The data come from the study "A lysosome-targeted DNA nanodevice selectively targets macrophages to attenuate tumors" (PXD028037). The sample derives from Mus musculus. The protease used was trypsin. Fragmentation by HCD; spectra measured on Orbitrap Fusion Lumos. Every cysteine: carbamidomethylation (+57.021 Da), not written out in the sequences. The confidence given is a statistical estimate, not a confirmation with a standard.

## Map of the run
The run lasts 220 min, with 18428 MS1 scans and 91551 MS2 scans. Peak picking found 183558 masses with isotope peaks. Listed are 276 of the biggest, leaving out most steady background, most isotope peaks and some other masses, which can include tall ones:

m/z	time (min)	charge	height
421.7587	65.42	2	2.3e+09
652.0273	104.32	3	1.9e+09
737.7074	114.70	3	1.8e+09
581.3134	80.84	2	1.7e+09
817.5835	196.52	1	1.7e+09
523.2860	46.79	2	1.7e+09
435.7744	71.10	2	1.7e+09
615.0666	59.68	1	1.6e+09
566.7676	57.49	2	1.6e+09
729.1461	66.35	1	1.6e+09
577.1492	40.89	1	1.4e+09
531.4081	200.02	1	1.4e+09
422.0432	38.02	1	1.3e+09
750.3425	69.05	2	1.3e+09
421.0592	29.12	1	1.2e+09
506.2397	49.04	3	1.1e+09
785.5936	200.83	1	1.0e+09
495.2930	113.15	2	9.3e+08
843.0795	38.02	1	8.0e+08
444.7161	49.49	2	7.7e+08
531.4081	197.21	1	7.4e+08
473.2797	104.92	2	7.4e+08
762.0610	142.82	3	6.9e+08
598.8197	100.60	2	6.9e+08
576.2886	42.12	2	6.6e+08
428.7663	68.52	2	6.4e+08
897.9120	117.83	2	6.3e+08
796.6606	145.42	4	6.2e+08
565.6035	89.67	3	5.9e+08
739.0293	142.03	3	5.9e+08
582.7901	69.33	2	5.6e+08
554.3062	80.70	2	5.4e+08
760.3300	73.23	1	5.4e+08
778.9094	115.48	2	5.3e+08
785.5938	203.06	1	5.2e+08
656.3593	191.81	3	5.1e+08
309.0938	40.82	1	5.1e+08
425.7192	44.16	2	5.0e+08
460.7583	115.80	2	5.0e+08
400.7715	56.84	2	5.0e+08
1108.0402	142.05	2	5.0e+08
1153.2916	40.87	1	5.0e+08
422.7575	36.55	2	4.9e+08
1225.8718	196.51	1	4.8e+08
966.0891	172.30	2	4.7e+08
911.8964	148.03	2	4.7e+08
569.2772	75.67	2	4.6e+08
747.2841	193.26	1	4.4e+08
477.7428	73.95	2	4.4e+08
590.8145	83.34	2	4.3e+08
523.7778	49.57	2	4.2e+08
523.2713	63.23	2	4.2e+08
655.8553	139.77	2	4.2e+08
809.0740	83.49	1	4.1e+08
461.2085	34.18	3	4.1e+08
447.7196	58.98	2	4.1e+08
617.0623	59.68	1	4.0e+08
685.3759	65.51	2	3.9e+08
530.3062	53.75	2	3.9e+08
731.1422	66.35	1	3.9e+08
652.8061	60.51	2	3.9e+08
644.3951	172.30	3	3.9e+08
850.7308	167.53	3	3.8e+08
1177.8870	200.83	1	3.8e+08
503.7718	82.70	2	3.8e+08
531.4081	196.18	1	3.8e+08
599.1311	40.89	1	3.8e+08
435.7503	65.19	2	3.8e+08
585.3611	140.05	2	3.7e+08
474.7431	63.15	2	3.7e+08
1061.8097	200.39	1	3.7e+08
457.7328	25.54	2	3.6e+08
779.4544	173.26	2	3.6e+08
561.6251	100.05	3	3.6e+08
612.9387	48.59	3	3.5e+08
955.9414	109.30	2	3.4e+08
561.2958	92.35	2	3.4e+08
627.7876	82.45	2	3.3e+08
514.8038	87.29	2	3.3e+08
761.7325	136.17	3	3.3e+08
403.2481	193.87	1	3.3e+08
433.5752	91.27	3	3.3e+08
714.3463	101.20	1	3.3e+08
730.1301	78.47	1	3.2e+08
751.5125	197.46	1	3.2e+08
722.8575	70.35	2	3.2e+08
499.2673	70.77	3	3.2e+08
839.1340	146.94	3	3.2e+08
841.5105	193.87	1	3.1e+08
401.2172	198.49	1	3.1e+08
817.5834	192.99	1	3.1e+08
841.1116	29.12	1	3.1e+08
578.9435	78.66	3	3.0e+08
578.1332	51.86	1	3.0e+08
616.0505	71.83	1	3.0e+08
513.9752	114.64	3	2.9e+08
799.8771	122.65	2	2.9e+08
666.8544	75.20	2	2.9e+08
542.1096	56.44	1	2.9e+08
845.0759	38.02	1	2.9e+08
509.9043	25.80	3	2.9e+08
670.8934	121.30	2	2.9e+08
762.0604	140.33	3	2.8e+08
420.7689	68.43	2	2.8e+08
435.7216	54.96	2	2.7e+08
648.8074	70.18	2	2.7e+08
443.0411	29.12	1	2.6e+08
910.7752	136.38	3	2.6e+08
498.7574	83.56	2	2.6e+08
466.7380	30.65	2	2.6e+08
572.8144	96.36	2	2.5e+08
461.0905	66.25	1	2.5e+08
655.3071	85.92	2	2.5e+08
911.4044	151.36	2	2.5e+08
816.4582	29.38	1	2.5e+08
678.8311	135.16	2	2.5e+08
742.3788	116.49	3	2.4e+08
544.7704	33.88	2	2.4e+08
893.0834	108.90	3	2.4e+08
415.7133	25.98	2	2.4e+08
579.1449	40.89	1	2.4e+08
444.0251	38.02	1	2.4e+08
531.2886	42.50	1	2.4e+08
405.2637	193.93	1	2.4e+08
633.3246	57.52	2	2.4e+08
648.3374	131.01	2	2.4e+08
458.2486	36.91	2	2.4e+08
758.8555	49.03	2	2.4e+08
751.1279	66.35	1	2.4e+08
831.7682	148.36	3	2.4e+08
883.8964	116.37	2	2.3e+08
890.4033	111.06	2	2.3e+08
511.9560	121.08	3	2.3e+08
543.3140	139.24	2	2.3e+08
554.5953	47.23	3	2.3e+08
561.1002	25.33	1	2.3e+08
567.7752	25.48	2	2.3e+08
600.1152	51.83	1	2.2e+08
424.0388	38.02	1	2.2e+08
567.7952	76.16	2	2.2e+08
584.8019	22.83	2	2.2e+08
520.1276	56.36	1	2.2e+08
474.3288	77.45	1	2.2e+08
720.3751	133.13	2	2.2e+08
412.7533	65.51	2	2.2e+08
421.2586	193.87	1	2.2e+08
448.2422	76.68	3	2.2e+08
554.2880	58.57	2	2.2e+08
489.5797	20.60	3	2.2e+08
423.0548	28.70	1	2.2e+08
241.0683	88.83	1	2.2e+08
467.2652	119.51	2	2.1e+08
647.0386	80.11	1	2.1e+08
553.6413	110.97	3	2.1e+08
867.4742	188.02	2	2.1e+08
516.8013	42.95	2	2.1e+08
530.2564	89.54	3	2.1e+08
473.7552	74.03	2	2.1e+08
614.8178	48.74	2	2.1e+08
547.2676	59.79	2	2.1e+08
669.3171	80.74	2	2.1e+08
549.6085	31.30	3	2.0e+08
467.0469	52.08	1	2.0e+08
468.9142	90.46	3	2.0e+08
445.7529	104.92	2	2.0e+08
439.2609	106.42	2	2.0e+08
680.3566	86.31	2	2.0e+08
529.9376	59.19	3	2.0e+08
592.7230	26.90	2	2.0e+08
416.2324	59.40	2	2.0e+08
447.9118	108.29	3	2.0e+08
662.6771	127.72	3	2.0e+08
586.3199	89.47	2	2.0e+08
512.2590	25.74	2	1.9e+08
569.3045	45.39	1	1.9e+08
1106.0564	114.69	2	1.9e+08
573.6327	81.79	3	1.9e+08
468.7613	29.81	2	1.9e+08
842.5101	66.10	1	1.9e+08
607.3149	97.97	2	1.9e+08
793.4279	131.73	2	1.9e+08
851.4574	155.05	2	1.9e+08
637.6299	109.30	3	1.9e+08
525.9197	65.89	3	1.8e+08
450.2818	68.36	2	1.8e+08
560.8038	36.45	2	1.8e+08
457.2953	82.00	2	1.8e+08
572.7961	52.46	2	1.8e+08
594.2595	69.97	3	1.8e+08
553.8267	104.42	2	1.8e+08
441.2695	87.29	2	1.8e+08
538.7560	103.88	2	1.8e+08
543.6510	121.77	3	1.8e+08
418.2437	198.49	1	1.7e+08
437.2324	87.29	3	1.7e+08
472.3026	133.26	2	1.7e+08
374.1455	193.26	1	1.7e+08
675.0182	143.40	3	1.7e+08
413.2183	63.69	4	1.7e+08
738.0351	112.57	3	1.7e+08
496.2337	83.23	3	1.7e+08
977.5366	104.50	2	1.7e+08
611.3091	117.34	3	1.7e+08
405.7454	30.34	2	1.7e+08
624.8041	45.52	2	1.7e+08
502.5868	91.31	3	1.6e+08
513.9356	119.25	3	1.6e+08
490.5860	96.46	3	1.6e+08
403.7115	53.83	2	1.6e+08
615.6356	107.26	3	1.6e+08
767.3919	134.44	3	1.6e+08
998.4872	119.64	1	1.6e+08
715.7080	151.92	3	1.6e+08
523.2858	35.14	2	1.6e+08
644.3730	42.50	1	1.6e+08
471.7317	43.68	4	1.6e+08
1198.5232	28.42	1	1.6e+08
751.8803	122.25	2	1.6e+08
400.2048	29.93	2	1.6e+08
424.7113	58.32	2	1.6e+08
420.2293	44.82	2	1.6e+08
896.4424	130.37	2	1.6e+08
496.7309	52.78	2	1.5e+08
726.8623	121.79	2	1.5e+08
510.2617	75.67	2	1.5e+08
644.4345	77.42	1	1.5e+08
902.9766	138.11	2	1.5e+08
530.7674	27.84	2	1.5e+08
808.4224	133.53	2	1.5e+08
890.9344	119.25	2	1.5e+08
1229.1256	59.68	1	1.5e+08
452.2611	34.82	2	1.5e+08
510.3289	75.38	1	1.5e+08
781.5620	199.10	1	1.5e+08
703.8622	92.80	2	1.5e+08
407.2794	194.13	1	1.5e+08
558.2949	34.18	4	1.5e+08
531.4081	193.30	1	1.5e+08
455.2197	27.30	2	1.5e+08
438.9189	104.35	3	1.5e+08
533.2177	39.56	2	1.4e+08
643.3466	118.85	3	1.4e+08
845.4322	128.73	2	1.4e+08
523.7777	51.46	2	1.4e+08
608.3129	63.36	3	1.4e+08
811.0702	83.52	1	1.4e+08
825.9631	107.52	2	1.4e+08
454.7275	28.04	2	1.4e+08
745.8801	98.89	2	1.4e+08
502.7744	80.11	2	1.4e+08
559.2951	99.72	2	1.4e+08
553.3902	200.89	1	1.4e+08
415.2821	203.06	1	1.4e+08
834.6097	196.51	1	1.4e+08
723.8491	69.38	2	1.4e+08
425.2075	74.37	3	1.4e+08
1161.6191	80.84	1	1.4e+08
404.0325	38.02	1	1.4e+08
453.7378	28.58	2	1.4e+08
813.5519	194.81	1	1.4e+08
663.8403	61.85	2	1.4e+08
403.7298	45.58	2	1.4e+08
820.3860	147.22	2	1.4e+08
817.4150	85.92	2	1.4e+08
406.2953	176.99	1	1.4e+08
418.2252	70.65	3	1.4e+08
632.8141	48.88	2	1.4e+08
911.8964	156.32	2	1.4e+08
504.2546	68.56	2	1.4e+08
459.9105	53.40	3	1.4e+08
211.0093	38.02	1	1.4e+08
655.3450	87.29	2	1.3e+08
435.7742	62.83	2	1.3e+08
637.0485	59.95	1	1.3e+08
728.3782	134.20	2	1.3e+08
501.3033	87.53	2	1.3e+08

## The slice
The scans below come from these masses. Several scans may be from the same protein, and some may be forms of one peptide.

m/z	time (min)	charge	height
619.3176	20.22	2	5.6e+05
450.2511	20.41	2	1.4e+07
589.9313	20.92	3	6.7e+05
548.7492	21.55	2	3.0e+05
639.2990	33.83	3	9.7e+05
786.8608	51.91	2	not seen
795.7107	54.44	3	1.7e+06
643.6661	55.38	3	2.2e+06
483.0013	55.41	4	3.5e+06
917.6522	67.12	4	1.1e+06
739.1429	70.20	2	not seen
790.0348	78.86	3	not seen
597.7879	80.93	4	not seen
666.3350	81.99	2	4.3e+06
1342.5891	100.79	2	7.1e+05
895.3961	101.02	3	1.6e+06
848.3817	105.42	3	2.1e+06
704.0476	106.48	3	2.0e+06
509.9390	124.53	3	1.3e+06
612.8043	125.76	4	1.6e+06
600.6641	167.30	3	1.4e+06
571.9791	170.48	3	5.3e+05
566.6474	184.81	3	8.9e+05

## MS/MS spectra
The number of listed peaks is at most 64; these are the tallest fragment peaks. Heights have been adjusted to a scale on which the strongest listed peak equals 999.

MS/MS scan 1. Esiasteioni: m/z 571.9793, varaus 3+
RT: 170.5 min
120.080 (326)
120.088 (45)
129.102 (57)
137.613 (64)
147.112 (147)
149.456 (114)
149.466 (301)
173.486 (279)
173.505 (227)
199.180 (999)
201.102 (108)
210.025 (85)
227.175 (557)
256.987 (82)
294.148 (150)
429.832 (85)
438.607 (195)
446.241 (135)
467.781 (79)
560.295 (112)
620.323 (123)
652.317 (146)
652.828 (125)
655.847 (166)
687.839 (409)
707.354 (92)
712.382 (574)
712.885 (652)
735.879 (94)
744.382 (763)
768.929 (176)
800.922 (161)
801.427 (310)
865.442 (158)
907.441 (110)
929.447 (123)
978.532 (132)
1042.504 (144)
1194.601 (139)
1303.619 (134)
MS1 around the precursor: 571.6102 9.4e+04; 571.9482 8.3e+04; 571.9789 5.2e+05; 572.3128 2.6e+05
Proposed sequence: ILLANFLAQTEALM(ox)K with a sodium ion in place of a proton (+21.982 Da) (unlocalised), probable, 90%
From: Glucose-6-phosphate isomerase (Gpi, P06745)
Ion assignments: 199.180 a2; 744.382 y13^2; 712.885 y13-CH4SO^2 isotope; 712.382 y13-CH4SO^2; 227.175 b2; 687.839 y12^2; 120.080 F immonium; 801.427 y14^2 isotope; 800.922 y14^2; 865.442 y8-CH4SO; 294.148 y2; 147.112 y1; 652.317 y11^2; 1042.504 y9; 446.241 int(LANF); 1303.619 y11; 620.323 y11-CH4SO^2; 929.447 y8; 735.879 y13-NH3^2; 129.102 y1-H2O

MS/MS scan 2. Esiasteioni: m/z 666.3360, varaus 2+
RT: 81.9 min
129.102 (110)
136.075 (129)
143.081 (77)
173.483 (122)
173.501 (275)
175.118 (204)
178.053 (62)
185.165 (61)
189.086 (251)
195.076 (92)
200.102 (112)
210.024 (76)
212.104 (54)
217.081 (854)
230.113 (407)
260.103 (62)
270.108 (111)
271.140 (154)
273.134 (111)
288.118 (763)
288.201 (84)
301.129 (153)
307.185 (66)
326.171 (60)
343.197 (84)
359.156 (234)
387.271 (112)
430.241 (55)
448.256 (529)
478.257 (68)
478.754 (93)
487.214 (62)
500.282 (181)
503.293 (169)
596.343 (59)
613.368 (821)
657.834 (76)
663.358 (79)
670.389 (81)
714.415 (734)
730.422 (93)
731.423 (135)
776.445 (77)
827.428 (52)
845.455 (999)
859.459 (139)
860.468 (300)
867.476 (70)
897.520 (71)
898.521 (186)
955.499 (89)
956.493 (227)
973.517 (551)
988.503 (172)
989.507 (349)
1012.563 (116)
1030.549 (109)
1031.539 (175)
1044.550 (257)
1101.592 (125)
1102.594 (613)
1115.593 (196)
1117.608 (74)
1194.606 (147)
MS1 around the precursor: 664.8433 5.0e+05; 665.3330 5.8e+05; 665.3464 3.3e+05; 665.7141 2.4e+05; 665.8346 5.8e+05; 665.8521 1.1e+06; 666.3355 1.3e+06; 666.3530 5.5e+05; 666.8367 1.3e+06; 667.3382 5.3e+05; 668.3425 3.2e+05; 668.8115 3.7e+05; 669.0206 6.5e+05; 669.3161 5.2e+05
Proposed sequence: SEAAQMTPEVLR, confident, 99%
From: Apolipoprotein B receptor (Apobr, Q8VBT6)
Ion assignments: 845.455 y7; 217.081 b2; 613.368 y5; 288.118 b3; 714.415 y6; 973.517 y8; 1044.550 y9; 189.086 a2; 359.156 b4; 956.493 y8-NH3; 175.118 y1; 1115.593 y10; 271.140 int(AAQ); 200.102 int(AQ); 387.271 y3; 270.108 b3-H2O; 955.499 y8-H2O; 288.201 y2; 143.081 int(AA); 478.257 y8-H2O^2; 487.214 b5; 326.171 int(PEV); 596.343 y5-NH3
Likely interfering peptide: TQLEENISQLR (2+, m/z 665.85): 230.113 b2; 343.197 b3; 503.293 y4; 730.422 y6; 859.459 y7; 988.503 y8; 1101.592 y9

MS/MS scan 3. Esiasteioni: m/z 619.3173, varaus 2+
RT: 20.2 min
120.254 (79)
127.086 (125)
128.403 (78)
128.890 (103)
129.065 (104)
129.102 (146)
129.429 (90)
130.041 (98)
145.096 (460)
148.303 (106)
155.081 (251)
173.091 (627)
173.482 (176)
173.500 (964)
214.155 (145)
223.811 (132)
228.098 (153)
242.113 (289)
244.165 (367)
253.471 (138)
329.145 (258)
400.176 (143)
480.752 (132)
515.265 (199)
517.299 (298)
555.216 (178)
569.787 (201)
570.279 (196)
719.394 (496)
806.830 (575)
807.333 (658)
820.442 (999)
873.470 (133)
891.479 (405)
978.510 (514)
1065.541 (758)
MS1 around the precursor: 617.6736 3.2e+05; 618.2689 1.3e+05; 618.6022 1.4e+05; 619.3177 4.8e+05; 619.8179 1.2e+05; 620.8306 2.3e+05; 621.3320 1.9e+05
Proposed sequence: ATSSATTTATTPK, confident, 99%
From: Uncharacterized protein C19orf47 homolog (2310022A10Rik, G5E8E3)
Ion assignments: 820.442 y8; 1065.541 y11; 173.091 b2; 978.510 y10; 719.394 y7; 145.096 a2; 891.479 y9; 244.165 y2; 517.299 y5; 242.113 b3-H2O; 329.145 b4-H2O; 155.081 b2-H2O; 129.102 y1-H2O; 873.470 y9-H2O; 480.752 y10-H2O^2

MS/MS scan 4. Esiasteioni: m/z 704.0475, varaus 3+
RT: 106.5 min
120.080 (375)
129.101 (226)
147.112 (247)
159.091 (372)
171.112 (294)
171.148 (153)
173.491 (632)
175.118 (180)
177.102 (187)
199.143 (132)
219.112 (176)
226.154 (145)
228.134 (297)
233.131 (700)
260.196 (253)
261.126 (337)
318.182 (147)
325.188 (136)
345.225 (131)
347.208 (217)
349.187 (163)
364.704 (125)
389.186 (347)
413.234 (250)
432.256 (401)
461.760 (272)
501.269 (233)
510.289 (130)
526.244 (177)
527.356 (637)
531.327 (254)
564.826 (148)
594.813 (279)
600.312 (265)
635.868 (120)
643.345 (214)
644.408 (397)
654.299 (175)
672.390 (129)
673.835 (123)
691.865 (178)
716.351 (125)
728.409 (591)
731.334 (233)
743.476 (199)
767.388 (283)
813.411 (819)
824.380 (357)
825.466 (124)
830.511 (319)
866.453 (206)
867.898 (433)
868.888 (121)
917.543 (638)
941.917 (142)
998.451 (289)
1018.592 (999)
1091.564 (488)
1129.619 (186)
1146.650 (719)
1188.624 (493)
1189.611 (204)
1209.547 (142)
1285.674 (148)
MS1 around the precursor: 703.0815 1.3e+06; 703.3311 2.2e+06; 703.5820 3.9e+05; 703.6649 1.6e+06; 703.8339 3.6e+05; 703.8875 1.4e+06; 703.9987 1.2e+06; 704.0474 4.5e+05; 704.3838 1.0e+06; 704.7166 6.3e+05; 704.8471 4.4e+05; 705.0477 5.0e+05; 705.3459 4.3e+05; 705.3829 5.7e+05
Proposed sequence: KPPGPPPGPPPPQVLQMYGR, confident, 99%
From: WW domain-binding protein 11 (Wbp11, Q923D5)
Ion assignments: 728.409 b8; 1188.624 y10; 1091.564 y9; 767.388 y6; 594.813 y10^2; 461.760 b10^2; 413.234 b9^2; 643.345 y11^2; 866.453 y7; 175.118 y1; 691.865 y12^2; 526.244 y4; 654.299 y5; 349.187 int(PPGP); 1285.674 y11; 226.154 b2; 325.188 int(PQV); 510.289 b11^2; 364.704 b8^2; 825.466 b9

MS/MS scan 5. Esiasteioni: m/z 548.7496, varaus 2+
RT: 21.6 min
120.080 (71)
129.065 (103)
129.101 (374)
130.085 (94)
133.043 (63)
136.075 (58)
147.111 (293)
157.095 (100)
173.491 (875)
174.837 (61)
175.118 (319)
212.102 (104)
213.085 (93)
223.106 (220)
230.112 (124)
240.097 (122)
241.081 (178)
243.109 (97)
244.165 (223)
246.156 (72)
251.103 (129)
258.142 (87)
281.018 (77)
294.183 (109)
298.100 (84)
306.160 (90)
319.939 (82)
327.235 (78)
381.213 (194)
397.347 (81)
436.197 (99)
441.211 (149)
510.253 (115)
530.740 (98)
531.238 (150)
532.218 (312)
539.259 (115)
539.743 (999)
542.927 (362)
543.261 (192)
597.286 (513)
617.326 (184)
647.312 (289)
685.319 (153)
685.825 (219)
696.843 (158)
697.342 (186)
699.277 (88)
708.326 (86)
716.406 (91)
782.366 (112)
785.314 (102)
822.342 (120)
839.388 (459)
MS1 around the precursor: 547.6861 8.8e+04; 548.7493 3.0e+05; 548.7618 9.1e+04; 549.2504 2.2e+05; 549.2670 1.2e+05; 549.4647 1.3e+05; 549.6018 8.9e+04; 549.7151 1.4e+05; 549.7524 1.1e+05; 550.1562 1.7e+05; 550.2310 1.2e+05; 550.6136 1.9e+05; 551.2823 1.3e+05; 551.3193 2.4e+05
Proposed sequence: QEGGQSESFK, confident, 99%
From: Probable ATP-dependent RNA helicase DDX46 (Ddx46, Q569Z5)
Ion assignments: 539.743 p-H2O^2; 597.286 y5; 839.388 y8; 129.101 y1-H2O; 147.111 y1; 381.213 y3; 241.081 b2-NH3; 230.112 a2; 240.097 b2-H2O; 510.253 y4; 782.366 y7; 294.183 y2; 243.109 int(GGQ); 130.085 y1-NH3; 298.100 b3-NH3; 120.080 F immonium

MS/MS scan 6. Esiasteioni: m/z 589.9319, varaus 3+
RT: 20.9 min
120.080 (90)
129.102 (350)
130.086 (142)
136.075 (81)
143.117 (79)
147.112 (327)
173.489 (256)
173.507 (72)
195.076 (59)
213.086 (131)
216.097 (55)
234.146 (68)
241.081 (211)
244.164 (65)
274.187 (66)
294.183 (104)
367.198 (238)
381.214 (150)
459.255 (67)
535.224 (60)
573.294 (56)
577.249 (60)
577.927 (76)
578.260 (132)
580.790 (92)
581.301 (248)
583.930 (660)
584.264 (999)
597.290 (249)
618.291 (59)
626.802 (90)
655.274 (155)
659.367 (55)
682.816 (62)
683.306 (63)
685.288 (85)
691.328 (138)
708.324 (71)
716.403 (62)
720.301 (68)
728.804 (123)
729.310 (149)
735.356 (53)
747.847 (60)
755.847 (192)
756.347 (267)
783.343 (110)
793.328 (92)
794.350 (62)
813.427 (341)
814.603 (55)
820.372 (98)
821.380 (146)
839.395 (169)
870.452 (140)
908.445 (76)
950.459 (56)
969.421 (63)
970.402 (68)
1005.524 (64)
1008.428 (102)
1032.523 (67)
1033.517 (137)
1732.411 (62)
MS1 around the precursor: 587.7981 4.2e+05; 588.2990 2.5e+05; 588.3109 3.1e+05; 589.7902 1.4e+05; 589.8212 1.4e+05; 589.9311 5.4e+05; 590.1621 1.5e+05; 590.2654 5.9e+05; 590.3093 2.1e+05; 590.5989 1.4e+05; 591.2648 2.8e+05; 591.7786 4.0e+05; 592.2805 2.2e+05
Relative to scan 5, the neutral mass is about 671.29 Da heavier. The peaks in common include scan 5's y1, y2, y3, y5 and y8.
Proposed sequence: QEEERQEGGQSESFK, confident, 99%
From: Probable ATP-dependent RNA helicase DDX46 (Ddx46, Q569Z5)
Ion assignments: 584.264 p-NH3^3; 583.930 p-H2O^3; 129.102 y1-H2O; 147.112 y1; 756.347 y13^2 isotope; 597.290 y5; 241.081 b2-NH3; 755.847 y13^2; 839.395 y8; 655.274 b5-NH3; 381.214 y3; 729.310 b13-H2O^2 isotope; 821.380 y8-H2O; 130.086 y1-NH3; 691.328 y12^2; 728.804 b13-H2O^2; 294.183 y2; 820.372 y14^2; 626.802 y11^2; 120.080 F immonium; 685.288 b12-H2O^2; 708.324 y6-NH3; 682.816 y12-NH3^2; 577.249 b10-H2O^2; 618.291 y11-NH3^2; 216.097 int(QS)

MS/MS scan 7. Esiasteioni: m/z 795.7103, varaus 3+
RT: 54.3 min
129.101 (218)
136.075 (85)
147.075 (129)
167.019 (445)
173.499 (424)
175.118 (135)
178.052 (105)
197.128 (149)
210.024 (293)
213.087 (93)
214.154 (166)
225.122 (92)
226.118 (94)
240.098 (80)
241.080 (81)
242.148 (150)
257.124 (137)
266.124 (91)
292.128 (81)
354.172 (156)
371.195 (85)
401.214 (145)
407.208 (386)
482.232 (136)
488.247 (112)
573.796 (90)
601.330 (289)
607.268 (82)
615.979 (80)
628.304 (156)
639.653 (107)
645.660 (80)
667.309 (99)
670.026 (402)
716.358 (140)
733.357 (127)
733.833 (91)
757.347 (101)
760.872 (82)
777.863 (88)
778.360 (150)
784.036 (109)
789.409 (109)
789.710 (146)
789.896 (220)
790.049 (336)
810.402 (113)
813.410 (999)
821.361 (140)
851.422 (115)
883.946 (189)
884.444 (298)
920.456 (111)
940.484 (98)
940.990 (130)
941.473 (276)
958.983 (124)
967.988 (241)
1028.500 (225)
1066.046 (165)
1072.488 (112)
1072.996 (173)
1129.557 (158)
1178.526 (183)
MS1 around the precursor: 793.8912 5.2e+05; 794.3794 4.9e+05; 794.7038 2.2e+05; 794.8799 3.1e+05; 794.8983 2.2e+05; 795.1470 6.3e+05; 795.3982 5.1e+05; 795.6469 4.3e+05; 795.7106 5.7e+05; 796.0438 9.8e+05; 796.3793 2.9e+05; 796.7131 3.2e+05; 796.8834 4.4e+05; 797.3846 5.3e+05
Proposed sequence: QLEEGQKGQEETSGAPDLSPER, confident, 99%
From: Apolipoprotein B receptor (Apobr, Q8VBT6)
Ion assignments: 813.410 b7; 407.208 b7^2; 790.049 p-H2O^3 isotope; 884.444 y8; 601.330 y5; 941.473 y9; 1028.500 y10; 1072.996 y20^2 isotope; 214.154 a2; 1129.557 y11; 778.360 b15-H2O^2 isotope; 242.148 b2; 789.710 p-H2O^3; 401.214 y3; 716.358 y6; 175.118 y1; 488.247 y4; 1072.488 y20^2; 667.309 b6-H2O; 226.118 int(GAP); 213.087 int(PD); 225.122 b2-NH3; 777.863 b15-H2O^2; 371.195 b3

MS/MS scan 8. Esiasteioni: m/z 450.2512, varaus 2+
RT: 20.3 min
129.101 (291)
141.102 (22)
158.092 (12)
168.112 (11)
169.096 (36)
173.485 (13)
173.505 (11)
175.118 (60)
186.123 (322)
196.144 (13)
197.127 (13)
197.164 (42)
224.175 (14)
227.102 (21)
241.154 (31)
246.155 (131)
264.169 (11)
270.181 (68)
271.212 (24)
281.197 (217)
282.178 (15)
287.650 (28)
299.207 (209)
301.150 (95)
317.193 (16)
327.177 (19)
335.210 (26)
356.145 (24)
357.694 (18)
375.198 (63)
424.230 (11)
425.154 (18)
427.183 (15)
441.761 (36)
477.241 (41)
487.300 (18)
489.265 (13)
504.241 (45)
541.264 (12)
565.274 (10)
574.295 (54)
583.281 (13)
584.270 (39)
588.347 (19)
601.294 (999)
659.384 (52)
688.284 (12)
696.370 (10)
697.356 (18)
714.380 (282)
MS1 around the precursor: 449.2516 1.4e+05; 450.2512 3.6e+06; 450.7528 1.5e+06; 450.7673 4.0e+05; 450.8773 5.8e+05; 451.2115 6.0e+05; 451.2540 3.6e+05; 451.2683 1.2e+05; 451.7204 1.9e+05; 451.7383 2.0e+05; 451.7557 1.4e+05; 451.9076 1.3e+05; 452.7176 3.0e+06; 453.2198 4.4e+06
Proposed sequence: GKLPEEAR, confident, 99%
From: Glucose-6-phosphate isomerase (Gpi, P06745)
Ion assignments: 601.294 y5; 186.123 b2; 714.380 y6; 281.197 b3-H2O; 299.207 b3; 246.155 y2; 301.150 y5^2; 375.198 y3; 175.118 y1; 504.241 y4; 584.270 y5-NH3; 169.096 b2-NH3; 356.145 int(PEE); 271.212 a3; 227.102 int(PE); 697.356 y6-NH3; 357.694 y6^2; 427.183 int(PEEA); 282.178 b3-NH3; 583.281 y5-H2O; 158.092 y1-NH3; 168.112 b2-H2O; 696.370 y6-H2O

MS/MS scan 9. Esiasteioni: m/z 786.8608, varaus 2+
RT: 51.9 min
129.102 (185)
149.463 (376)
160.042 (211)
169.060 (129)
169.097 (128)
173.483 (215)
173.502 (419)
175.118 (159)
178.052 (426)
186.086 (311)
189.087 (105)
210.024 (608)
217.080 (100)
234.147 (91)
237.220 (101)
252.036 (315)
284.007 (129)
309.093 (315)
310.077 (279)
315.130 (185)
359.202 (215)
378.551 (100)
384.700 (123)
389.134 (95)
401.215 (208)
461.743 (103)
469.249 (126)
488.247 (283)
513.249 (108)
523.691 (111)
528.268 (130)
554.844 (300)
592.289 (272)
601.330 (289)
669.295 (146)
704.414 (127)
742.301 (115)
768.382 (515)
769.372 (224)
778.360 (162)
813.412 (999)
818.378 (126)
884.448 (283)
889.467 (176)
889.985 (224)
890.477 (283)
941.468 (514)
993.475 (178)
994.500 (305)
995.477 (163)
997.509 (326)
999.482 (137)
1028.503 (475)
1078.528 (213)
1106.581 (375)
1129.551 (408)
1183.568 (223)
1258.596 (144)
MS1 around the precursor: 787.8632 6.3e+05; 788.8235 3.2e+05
Against scan 7, the neutral mass is about 812.40 Da lighter. Shared peaks include scan 7's y1, y3, y4, y5, y8, y9, y10 and y11.
Proposed sequence: GQEETSGAPDLSPER, confident, 99%
From: Apolipoprotein B receptor (Apobr, Q8VBT6)
Ion assignments: 813.412 y7; 941.468 y9; 1028.503 y10; 1129.551 y11; 186.086 b2; 601.330 y5; 488.247 y4; 884.448 y8; 401.215 y3; 315.130 b3; 175.118 y1; 1258.596 y12; 169.060 b2-NH3; 742.301 b8-H2O

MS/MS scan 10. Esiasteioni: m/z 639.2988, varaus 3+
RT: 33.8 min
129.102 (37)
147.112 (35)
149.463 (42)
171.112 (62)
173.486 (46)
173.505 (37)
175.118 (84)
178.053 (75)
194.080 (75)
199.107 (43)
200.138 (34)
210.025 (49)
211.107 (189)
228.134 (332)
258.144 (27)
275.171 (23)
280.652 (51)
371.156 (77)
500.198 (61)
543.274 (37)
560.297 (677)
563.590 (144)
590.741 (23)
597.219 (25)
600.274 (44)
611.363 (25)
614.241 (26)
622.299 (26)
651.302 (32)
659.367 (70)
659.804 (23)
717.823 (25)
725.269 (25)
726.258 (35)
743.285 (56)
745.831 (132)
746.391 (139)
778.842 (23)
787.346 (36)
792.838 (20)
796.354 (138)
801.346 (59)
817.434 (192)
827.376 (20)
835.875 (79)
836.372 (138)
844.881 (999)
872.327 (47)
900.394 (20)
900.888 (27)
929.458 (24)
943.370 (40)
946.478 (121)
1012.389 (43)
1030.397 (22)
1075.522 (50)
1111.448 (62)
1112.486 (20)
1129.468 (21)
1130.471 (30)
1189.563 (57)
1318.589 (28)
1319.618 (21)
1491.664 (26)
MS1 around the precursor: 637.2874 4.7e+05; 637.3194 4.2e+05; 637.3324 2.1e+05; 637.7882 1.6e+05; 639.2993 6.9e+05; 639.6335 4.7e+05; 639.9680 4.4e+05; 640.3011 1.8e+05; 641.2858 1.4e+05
Proposed sequence: VQPTGDENEEASVPCKR, confident, 99%
From: Ribosomal oxygenase 2 (Riox2, Q8CD15)
Ion assignments: 844.881 y15^2; 560.297 y4; 228.134 b2; 817.434 y7; 211.107 b2-NH3; 563.590 y15^3; 746.391 y6; 836.372 y15-NH3^2; 796.354 y14^2; 745.831 y13^2; 946.478 y8; 175.118 y1; 835.875 y15-H2O^2; 371.156 int(PTGD); 659.367 y5; 171.112 int(PT-CO); 500.198 int(PTGDE); 1189.563 y10; 280.652 y4^2; 1075.522 y9; 199.107 int(PT); 543.274 y4-NH3; 787.346 y14-H2O^2; 200.138 a2; 900.888 y16-NH3^2 isotope; 258.144 int(ASV); 614.241 int(PTGDEN); 929.458 y8-NH3; 659.804 y11^2; 900.394 y16-NH3^2

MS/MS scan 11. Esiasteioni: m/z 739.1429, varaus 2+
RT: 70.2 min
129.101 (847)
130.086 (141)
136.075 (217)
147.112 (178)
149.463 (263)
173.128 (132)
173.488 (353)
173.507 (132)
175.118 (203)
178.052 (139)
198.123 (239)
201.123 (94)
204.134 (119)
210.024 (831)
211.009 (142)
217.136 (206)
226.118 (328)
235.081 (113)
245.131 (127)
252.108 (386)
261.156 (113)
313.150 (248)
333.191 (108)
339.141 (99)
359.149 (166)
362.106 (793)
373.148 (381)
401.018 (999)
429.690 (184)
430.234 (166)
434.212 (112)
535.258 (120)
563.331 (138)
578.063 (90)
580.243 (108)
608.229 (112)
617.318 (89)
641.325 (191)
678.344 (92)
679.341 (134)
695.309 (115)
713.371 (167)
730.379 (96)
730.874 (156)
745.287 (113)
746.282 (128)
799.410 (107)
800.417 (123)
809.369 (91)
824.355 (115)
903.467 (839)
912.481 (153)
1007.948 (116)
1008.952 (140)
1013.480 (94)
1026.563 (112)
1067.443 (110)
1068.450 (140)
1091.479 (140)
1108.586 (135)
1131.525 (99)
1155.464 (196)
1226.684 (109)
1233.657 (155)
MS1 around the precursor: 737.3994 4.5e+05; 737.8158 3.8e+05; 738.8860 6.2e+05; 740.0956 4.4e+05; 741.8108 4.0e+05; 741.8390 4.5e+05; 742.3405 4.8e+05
Proposed sequence: no confident match

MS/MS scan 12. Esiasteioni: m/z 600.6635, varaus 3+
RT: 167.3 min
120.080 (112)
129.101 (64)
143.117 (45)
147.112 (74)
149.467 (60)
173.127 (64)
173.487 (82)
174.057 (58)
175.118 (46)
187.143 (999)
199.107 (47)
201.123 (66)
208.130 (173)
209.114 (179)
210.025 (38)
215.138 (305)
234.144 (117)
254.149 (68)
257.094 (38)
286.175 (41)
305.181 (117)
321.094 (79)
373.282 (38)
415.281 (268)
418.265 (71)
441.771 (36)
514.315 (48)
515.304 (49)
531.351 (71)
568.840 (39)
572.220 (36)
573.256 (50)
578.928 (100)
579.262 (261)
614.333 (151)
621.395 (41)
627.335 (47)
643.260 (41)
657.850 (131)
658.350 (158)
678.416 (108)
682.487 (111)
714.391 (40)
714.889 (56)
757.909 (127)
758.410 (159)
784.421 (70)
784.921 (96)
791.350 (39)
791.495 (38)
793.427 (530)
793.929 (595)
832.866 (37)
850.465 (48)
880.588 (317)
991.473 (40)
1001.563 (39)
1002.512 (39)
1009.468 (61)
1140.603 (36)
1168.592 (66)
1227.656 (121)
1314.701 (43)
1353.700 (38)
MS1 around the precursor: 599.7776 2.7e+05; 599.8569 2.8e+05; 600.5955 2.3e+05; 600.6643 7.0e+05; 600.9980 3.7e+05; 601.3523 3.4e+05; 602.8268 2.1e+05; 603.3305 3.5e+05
Proposed sequence: TLASLSPETSLFIIASK + a sodium ion in place of a proton (+21.982 Da) (site open), probable, 90%
From: Glucose-6-phosphate isomerase (Gpi, P06745)
Ion assignments: 187.143 a2; 793.929 y15^2 isotope; 793.427 y15^2; 215.138 b2; 758.410 y14^2 isotope; 658.350 y12^2 isotope; 614.333 y11^2; 657.850 y12^2; 757.909 y14^2; 1227.656 y11; 305.181 y3; 234.144 y2; 120.080 F immonium; 678.416 y6; 784.921 y15-NH3^2; 147.112 y1; 531.351 y5; 418.265 y4; 784.421 y15-H2O^2; 201.123 y4-NH3^2; 129.101 y1-H2O; 1009.468 b10; 714.889 y13^2 isotope; 514.315 y5-NH3; 1314.701 y12; 286.175 b3; 991.473 b10-H2O; 714.391 y13^2; 791.495 y7

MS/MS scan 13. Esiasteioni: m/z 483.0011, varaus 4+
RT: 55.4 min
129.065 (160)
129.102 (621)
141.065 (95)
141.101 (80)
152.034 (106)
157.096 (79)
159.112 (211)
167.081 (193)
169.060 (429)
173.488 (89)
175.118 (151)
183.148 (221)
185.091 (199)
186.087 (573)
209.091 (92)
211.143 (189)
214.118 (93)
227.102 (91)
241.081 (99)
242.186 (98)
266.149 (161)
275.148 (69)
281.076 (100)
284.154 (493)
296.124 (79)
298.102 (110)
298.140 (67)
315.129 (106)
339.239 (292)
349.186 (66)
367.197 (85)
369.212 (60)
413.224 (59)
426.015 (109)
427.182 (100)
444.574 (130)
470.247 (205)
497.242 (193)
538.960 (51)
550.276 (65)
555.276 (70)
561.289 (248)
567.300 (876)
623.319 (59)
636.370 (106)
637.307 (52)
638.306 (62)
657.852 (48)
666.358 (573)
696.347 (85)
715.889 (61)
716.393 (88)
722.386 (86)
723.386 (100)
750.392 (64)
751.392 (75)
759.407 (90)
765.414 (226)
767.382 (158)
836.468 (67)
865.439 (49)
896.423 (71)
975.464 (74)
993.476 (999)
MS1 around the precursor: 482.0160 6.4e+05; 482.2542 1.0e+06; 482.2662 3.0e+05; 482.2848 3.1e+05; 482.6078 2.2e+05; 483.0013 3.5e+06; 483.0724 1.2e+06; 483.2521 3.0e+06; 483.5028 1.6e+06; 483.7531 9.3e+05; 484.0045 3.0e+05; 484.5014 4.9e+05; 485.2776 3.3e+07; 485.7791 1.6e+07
Proposed sequence: GQEPSVPLKPEAEPGTHR, confident, 99%
From: Apolipoprotein B receptor (Apobr, Q8VBT6)
Ion assignments: 993.476 y9; 567.300 y5; 186.087 b2; 666.358 y12^2; 284.154 y5^2; 169.060 b2-NH3; 339.239 int(PLK); 561.289 y10^2; 183.148 int(PL-CO); 470.247 y4; 185.091 int(PS); 497.242 y9^2; 167.081 int(PS-H2O); 211.143 int(PL); 767.382 y7; 175.118 y1; 444.574 y12^3; 298.102 b3-NH3; 636.370 int(PLKPEA); 315.129 b3; 427.182 int(PEAE); 242.186 int(LK); 209.091 int(EP-H2O); 227.102 int(EP); 759.407 y14^2; 716.393 y13^2 isotope; 696.347 y6; 157.096 int(PS-CO); 975.464 y9-H2O; 896.423 y8; 275.148 y5-H2O^2; 298.140 int(PEA); 550.276 y5-NH3; 715.889 y13^2; 413.224 y3; 538.960 y15^3

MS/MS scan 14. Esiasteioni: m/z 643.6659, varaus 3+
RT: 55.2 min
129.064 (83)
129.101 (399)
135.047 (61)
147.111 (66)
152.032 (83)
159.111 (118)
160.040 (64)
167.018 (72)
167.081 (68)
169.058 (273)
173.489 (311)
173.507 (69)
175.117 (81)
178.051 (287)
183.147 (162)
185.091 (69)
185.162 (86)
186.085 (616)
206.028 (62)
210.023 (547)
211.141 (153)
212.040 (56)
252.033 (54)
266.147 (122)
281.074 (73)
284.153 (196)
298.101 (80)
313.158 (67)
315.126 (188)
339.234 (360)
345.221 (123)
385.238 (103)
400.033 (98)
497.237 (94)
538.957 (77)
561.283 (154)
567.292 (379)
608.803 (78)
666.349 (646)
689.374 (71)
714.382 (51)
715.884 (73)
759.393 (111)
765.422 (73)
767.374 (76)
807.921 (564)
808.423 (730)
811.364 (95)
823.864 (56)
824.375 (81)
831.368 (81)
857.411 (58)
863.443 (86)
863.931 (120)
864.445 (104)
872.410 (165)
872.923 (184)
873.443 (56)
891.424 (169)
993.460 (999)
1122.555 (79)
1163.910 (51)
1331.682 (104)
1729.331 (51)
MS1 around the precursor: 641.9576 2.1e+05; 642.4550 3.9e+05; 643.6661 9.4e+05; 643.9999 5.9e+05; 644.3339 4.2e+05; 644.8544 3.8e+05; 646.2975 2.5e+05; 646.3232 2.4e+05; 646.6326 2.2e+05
Same neutral mass as scan 13, in a different charge state and at about the same time. Recurring here: that scan's y5^2, y7, y9, y9^2, y10^2, y12^2, y13^2 and y14^2.
Proposed sequence: GQEPSVPLKPEAEPGTHR, confident, 99%
From: Apolipoprotein B receptor (Apobr, Q8VBT6)
Ion assignments: 993.460 y9; 808.423 b8; 666.349 y12^2; 186.085 b2; 807.921 y15^2; 567.292 y5; 339.234 int(PLK); 169.058 b2-NH3; 284.153 y5^2; 315.126 b3; 183.147 int(PL-CO); 561.283 y10^2; 211.141 int(PL); 863.931 y16-NH3^2; 759.393 y14^2; 1331.682 y12; 497.237 y9^2; 863.443 y16-H2O^2; 175.117 y1; 298.101 b3-NH3; 608.803 b12-NH3^2; 767.374 y7; 715.884 y13^2; 185.091 int(PS); 167.081 int(PS-H2O)

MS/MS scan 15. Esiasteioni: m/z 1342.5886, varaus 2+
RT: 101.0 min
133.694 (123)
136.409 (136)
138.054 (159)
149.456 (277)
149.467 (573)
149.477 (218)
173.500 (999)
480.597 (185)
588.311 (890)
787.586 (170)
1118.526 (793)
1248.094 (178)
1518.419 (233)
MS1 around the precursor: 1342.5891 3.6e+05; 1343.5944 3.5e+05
Proposed sequence: EGADSLGVQGTEYGSDPGDNFPGTTGR, possible, 60%; or none of these, possible, 40%
From: Apolipoprotein B receptor (Apobr, Q8VBT6), if the peptide is right
Ion assignments: 588.311 y6; 1118.526 y11

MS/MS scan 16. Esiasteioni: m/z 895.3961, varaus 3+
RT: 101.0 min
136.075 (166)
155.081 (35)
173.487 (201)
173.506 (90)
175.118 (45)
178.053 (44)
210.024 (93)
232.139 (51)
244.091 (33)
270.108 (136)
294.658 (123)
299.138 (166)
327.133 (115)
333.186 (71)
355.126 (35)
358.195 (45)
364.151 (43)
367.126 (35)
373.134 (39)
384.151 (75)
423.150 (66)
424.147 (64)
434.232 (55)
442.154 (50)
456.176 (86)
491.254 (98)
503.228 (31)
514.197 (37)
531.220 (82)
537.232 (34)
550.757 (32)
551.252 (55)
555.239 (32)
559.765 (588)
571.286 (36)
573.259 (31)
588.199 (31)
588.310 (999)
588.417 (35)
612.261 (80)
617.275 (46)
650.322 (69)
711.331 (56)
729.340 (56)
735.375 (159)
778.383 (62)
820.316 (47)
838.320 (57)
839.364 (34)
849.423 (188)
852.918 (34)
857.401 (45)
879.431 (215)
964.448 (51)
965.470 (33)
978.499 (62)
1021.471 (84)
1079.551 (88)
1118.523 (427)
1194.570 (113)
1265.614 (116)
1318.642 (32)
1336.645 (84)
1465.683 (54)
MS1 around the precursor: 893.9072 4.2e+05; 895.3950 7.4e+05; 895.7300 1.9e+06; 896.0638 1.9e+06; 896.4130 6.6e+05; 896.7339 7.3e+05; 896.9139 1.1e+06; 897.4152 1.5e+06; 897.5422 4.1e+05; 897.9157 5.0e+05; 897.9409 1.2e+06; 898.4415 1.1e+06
Proposed sequence: EGADSLGVQGTEYGSDPGDNFPGTTGR, confident, 99%
From: Apolipoprotein B receptor (Apobr, Q8VBT6)
Ion assignments: 588.310 y6; 559.765 y11^2; 1118.523 y11; 849.423 y8; 136.075 Y immonium; 735.375 y7; 270.108 int(DPG); 294.658 y6^2; 491.254 y5; 1021.471 y10; 531.220 int(PGDNF); 612.261 b7-H2O; 384.151 int(PGDN); 333.186 y3; 423.150 int(YGSD); 711.331 b8-H2O; 729.340 b8; 551.252 y11-NH3^2; 434.232 y4; 964.448 y9; 232.139 y2; 442.154 b5-H2O; 617.275 y12^2; 857.401 b9; 175.118 y1; 373.134 b4; 571.286 y6-NH3; 155.081 int(PG); 355.126 b4-H2O; 244.091 int(GAD); 555.239 b6-H2O; 550.757 y11-H2O^2; 573.259 b6

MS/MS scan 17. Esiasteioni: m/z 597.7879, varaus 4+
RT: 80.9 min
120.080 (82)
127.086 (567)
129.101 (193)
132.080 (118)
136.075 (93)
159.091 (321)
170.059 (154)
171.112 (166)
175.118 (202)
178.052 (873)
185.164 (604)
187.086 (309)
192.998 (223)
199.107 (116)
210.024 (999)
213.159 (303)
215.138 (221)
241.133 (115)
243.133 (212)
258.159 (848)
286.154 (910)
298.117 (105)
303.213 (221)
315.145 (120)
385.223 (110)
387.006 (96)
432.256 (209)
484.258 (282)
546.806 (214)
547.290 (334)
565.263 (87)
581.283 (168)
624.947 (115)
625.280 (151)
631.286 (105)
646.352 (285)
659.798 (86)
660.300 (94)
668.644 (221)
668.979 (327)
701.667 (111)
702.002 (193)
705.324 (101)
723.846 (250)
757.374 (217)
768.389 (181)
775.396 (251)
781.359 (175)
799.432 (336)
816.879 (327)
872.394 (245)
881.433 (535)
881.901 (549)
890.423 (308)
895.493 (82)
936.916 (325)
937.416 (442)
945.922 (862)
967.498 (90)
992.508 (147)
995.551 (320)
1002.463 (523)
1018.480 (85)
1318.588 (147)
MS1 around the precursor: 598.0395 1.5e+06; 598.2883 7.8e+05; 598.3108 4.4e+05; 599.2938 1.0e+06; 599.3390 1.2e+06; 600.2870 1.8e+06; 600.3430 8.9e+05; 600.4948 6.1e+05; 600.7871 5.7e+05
Proposed sequence: VWVLEEADKGDQQDEVDEKR, confident, 99%
From: Apolipoprotein B receptor (Apobr, Q8VBT6)
Ion assignments: 286.154 b2; 945.922 y16^2; 258.159 a2; 185.164 int(VL-CO); 1002.463 y17^2; 937.416 y16-NH3^2; 668.979 y17^3 isotope; 816.879 y14^2; 936.916 y16-H2O^2; 159.091 W immonium; 890.423 y7; 213.159 int(VL); 646.352 y5; 775.396 y6; 723.846 y12^2; 215.138 int(LE-CO); 303.213 y2; 668.644 y17^3; 243.133 int(LE); 432.256 y3; 175.118 y1; 702.002 y18^3 isotope; 781.359 y13^2; 1318.588 y11; 701.667 y18^3; 385.223 b3; 631.286 y10^2; 660.300 y11^2 isotope; 565.263 y9-NH3^2; 659.798 y11^2; 1018.480 y8

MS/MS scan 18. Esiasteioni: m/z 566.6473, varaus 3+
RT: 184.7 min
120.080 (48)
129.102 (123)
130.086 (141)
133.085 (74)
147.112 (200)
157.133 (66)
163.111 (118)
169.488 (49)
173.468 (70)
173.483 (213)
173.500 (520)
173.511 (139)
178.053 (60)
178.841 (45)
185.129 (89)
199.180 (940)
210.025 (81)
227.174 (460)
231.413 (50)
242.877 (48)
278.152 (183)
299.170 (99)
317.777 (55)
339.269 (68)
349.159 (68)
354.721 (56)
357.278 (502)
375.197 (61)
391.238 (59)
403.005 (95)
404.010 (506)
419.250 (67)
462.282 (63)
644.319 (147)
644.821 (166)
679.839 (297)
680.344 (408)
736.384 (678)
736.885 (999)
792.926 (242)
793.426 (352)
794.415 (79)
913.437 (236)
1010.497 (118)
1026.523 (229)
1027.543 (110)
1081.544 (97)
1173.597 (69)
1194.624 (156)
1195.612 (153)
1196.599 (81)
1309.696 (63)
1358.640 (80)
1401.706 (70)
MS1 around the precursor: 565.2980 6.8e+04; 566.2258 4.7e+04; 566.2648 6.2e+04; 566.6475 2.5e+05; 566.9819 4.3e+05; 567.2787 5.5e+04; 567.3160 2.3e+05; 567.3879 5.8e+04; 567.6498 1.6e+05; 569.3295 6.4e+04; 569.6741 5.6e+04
Compared with scan 1, the neutral mass is about 16.00 Da lighter. Recurring here: that scan's b2 and y1. Moved by the same mass, divided by the ion's charge: scan 1's y2 to 278.152, y8 to 913.437, y9 to 1026.523, y11^2 to 644.319, y12^2 to 679.839.
Proposed sequence: ILLANFLAQTEALMK, carrying a sodium ion in place of a proton (+21.982 Da) at an undetermined site, probable, 90%
From: Glucose-6-phosphate isomerase (Gpi, P06745)
Ion assignments: 736.885 y13^2 isotope; 199.180 a2; 736.384 y13^2; 227.174 b2; 680.344 y12^2 isotope; 793.426 y14^2 isotope; 679.839 y12^2; 792.926 y14^2; 913.437 y8; 1026.523 y9; 147.112 y1; 278.152 y2; 644.821 y11^2 isotope; 644.319 y11^2; 130.086 y1-NH3; 129.102 y1-H2O; 299.170 int(LAN); 1173.597 y10; 349.159 y6-NH3^2; 391.238 y3; 120.080 F immonium

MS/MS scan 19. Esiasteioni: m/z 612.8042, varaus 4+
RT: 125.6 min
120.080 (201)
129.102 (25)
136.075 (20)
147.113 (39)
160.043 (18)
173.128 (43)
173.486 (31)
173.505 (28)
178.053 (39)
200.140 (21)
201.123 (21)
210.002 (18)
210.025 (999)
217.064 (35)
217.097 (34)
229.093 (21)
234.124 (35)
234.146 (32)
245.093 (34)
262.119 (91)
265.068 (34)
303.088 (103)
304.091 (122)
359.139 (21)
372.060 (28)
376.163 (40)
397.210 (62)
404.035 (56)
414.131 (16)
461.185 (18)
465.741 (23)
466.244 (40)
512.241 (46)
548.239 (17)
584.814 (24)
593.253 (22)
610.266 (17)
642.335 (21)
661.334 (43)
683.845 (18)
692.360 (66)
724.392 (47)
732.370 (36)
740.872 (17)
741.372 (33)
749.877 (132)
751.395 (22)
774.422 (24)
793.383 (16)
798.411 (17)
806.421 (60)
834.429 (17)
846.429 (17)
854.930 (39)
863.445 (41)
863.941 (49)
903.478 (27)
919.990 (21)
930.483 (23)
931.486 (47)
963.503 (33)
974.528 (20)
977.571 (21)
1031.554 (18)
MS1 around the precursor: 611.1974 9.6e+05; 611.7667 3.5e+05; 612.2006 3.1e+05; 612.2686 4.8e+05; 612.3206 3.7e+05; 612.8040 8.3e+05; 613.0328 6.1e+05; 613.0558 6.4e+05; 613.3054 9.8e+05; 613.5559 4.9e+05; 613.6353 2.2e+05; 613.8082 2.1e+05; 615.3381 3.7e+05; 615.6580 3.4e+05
Proposed sequence: FNNFSLNLN(deam)TNHGHILVDYSK, probable, 90%; or FNNFSLNLNTN(deam)HGHILVDYSK, unlikely, 10%
The doubt is over which residue is modified.
From: Glucose-6-phosphate isomerase (Gpi, P06745)
Ion assignments for the first candidate: 120.080 F immonium; 749.877 y13^2; 262.119 b2; 692.360 y12^2; 397.210 y3; 806.421 y14^2; 863.941 y15^2 isotope; 724.392 y6; 512.241 y4; 863.445 y15^2; 376.163 b3; 147.113 y1; 854.930 y15-NH3^2; 234.124 a2; 245.093 b2-NH3; 741.372 y13-NH3^2; 963.503 y17^2; 234.146 y2; 129.102 y1-H2O; 584.814 y10^2; 359.139 b3-NH3; 919.990 y16^2; 136.075 Y immonium; 974.528 y8; 1031.554 y9; 683.845 y12-NH3^2; 610.266 b5; 740.872 y13-H2O^2

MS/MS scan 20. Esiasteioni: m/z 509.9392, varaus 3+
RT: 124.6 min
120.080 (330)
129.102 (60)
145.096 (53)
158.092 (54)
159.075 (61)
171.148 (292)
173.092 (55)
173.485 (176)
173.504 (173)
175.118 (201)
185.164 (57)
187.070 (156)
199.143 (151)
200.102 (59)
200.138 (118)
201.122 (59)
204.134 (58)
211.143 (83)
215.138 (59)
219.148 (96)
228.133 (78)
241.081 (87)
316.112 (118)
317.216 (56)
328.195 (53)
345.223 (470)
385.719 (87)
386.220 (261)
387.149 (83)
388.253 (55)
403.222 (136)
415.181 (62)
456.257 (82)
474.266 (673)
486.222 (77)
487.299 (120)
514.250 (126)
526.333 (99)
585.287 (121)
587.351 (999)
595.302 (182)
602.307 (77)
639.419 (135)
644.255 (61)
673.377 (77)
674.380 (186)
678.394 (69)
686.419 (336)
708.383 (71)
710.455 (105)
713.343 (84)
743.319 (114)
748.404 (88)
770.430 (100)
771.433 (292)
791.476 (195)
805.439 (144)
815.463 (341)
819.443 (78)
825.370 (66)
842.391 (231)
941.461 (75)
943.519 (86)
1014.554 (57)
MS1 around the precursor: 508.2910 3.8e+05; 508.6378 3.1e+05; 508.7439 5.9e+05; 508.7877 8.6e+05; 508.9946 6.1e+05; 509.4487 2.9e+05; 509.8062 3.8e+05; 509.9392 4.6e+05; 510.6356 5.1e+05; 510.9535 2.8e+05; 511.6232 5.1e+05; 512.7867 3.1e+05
Proposed sequence: VVGEEAQEVLEGLR, confident, 99%
From: Apolipoprotein B receptor (Apobr, Q8VBT6)
Ion assignments: 587.351 y5; 474.266 y4; 345.223 y3; 815.463 y7; 686.419 y6; 171.148 a2; 842.391 b8; 175.118 y1; 187.070 int(GE); 199.143 b2; 514.250 b5; 585.287 b6; 316.112 int(GEE); 943.519 y8; 713.343 b7; 387.149 int(GEEA); 456.257 y4-H2O; 941.461 b9; 825.370 b8-NH3; 415.181 int(VGEE); 159.075 int(GE-CO); 200.102 int(AQ); 1014.554 y9; 158.092 y1-NH3; 328.195 y3-NH3
Likely interfering peptide: KGGLIGLAACSIALGK (3+, m/z 510.30): 204.134 y2; 317.216 y3; 388.253 y4; 526.333 b6; 639.419 b7; 710.455 b8; 748.404 y7; 819.443 y8

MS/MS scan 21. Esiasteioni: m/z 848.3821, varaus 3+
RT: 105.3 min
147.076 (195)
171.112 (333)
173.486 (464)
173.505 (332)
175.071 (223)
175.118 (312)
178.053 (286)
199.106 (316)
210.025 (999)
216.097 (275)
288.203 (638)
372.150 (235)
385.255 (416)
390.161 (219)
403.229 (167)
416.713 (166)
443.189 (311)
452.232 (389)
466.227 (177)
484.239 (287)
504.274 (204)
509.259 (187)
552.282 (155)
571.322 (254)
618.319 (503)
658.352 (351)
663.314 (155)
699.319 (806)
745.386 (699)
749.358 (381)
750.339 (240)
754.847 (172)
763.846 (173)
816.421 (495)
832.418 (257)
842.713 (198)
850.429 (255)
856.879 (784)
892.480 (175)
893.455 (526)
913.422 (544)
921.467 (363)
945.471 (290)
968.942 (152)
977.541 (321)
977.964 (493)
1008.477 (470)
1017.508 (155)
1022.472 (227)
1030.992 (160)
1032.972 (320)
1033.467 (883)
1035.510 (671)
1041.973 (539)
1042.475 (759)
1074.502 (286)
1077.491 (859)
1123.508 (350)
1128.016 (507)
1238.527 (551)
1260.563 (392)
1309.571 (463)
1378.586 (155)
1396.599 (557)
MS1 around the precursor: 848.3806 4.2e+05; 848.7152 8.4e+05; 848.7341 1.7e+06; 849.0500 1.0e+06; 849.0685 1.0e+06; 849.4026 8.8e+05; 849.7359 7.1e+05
Proposed sequence: SSNTAQEIWEHGEEEASSGEPLR, confident, 99%
From: Apolipoprotein B receptor (Apobr, Q8VBT6)
Ion assignments: 1033.467 y18-NH3^2; 1077.491 y19^2; 699.319 y13^2; 856.879 y15^2; 1042.475 y18^2 isotope; 745.386 y7; 288.203 y2; 913.422 y16^2; 1041.973 y18^2; 1128.016 y20^2; 816.421 y8; 385.255 y3; 1260.563 y12; 658.352 y6; 1032.972 y18-H2O^2; 175.118 y1; 443.189 b5-H2O; 945.471 y9; 1074.502 y10; 216.097 int(NT); 571.322 y5; 372.150 b4-H2O; 175.071 b2; 390.161 b4; 842.713 p-NH3^3; 147.076 a2; 763.846 y14^2; 968.942 y17-H2O^2
Likely interfering peptide: TPPSTPPATANLSADDDFQNTDLR (3+, m/z 848.73): 199.106 b2; 403.229 y3; 484.239 b5; 504.274 y4; 618.319 y5; 850.429 b9; 921.467 b10; 1008.477 y8; 1035.510 b11; 1123.508 y9; 1238.527 y10; 1309.571 y11; 1396.599 y12

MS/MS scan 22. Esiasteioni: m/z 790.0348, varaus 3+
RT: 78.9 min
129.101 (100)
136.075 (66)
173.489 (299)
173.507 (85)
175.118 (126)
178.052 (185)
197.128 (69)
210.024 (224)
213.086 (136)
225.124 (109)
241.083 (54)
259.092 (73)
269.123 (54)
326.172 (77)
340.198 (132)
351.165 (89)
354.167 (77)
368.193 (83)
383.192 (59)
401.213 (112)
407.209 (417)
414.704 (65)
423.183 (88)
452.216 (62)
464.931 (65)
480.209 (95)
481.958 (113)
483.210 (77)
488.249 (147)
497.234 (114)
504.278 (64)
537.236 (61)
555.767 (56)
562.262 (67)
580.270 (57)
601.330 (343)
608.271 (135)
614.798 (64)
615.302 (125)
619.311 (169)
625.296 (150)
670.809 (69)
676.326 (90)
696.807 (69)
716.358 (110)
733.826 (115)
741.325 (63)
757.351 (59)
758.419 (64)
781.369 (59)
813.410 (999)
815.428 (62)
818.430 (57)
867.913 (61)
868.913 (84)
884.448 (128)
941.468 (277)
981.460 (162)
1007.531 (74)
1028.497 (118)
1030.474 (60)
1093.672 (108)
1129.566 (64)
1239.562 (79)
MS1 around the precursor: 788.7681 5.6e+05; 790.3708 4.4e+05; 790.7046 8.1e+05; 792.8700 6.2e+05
Compared with scan 7, the neutral mass is about 17.03 Da lighter. Recurring here: scan 7's y3, y4, y5, y6, y8, y9, y10 and y11. Shifted by that mass: that scan's b2 to 225.124, b3 to 354.167.
Proposed sequence: (pyro)-QLEEGQKGQEETSGAPDLSPER, confident, 99%
From: Apolipoprotein B receptor (Apobr, Q8VBT6)
Ion assignments: 813.410 y7; 407.209 y7^2; 601.330 y5; 941.468 y9; 981.460 b9; 488.249 y4; 213.086 int(PD); 884.448 y8; 175.118 y1; 1028.497 y10; 733.826 b14-H2O^2; 401.213 y3; 716.358 y6; 225.124 b2; 1239.562 b11; 483.210 b4; 326.172 a3; 354.167 b3; 259.092 int(EE); 670.809 b12^2; 197.128 a2; 1129.566 y11; 555.767 b10^2; 241.083 int(EE-H2O)

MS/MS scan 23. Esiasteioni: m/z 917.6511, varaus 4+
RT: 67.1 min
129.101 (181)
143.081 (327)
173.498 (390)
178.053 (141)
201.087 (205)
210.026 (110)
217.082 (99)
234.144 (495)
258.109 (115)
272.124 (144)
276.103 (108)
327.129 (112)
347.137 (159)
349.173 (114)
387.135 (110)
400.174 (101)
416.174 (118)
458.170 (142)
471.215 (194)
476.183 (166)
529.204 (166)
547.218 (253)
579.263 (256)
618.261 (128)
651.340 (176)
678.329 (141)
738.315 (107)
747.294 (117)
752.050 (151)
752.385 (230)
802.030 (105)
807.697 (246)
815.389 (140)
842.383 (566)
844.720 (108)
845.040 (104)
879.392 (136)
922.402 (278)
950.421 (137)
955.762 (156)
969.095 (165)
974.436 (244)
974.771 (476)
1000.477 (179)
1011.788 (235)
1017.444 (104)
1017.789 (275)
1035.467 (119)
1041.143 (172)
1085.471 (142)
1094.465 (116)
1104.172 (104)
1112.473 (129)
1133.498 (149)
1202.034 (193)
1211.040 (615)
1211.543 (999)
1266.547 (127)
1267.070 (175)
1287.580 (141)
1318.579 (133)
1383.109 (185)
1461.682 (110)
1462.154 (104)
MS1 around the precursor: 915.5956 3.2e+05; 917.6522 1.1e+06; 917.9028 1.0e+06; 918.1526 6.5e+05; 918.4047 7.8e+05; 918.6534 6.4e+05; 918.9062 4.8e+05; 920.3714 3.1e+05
Proposed sequence: AAESGMAEGVESQPTWHSEPGGNAGTEGQHVTEDSK, confident, 99%
From: Apolipoprotein B receptor (Apobr, Q8VBT6)
Ion assignments: 1211.543 y23^2 isotope; 1211.040 y23^2; 842.383 y17^2; 234.144 y2; 974.771 y28^3 isotope; 143.081 b2; 922.402 y26^3; 579.263 y5; 547.218 b6; 807.697 y23^3; 974.436 y28^3; 201.087 int(AE); 1202.034 y23-H2O^2; 1383.109 y26^2; 129.101 y1-H2O; 1000.477 y9; 1041.143 y30^3; 529.204 b6-H2O; 347.137 int(SGMA); 272.124 b3; 678.329 y6; 1287.580 y12; 815.389 y7; 950.421 y19^2; 879.392 y25^3; 1318.579 y25^2; 1112.473 y10-NH3; 618.261 b7; 1266.547 y24-NH3^2; 416.174 b5; 747.294 b8; 258.109 int(AEG); 349.173 y3; 276.103 int(SGM); 1017.444 y29^3; 217.082 int(ES)

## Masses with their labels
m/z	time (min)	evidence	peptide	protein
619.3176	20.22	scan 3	ATSSATTTATTPK	Uncharacterized protein C19orf47 homolog (G5E8E3)
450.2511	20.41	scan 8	GKLPEEAR	Gpi
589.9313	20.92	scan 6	QEEERQEGGQSESFK	Ddx46
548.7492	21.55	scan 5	QEGGQSESFK	Ddx46
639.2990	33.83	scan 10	VQPTGDENEEASVPCKR	Riox2
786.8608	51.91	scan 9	GQEETSGAPDLSPER	Apobr
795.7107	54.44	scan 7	QLEEGQKGQEETSGAPDLSPER	Apobr
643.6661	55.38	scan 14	GQEPSVPLKPEAEPGTHR	Apobr
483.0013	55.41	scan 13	GQEPSVPLKPEAEPGTHR	Apobr
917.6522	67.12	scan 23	AAESGMAEGVESQPTWHSEPGGNAGTEGQHVTEDSK	Apobr
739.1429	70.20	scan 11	unlabelled	-
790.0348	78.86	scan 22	(pyro)-QLEEGQKGQEETSGAPDLSPER	Apobr
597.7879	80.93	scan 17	VWVLEEADKGDQQDEVDEKR	Apobr
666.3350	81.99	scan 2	SEAAQMTPEVLR	Apobr
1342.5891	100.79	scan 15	EGADSLGVQGTEYGSDPGDNFPGTTGR (uncertain)	Apobr, if the peptide is right
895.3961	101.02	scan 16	EGADSLGVQGTEYGSDPGDNFPGTTGR	Apobr
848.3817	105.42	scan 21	SSNTAQEIWEHGEEEASSGEPLR	Apobr
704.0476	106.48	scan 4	KPPGPPPGPPPPQVLQMYGR	Wbp11
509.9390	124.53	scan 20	VVGEEAQEVLEGLR	Apobr
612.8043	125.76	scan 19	FNNFSLNLN(deam)TNHGHILVDYSK (site uncertain)	Gpi
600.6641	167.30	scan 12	TLASLSPETSLFIIASK plus a sodium ion in place of a proton (+21.982 Da), site not determined	Gpi
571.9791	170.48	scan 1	ILLANFLAQTEALM(ox)K plus a sodium ion in place of a proton (+21.982 Da), site not determined	Gpi
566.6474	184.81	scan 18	ILLANFLAQTEALMK with a sodium ion in place of a proton (+21.982 Da) (unlocalised)	Gpi

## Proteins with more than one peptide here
- Scans 1, 8, 12, 18 and 19: 4 peptides of Glucose-6-phosphate isomerase (Gpi, P06745). These scans cover residues 37-57, 195-211 and 424-446 of its 558 residues.
- Scans 2, 7, 9, 13, 14, 16, 17, 20, 21, 22 and 23: 9 peptides of Apolipoprotein B receptor (Apobr, Q8VBT6). These scans cover residues 55-68, 123-140, 143-165, 179-214, 280-326, 434-445 and 466-487 of its 942 residues. Scan 15 may belong here too.
- Scans 5 and 6: 2 peptides of Probable ATP-dependent RNA helicase DDX46 (Ddx46, Q569Z5). These scans cover residues 917-931 of its 1032 residues.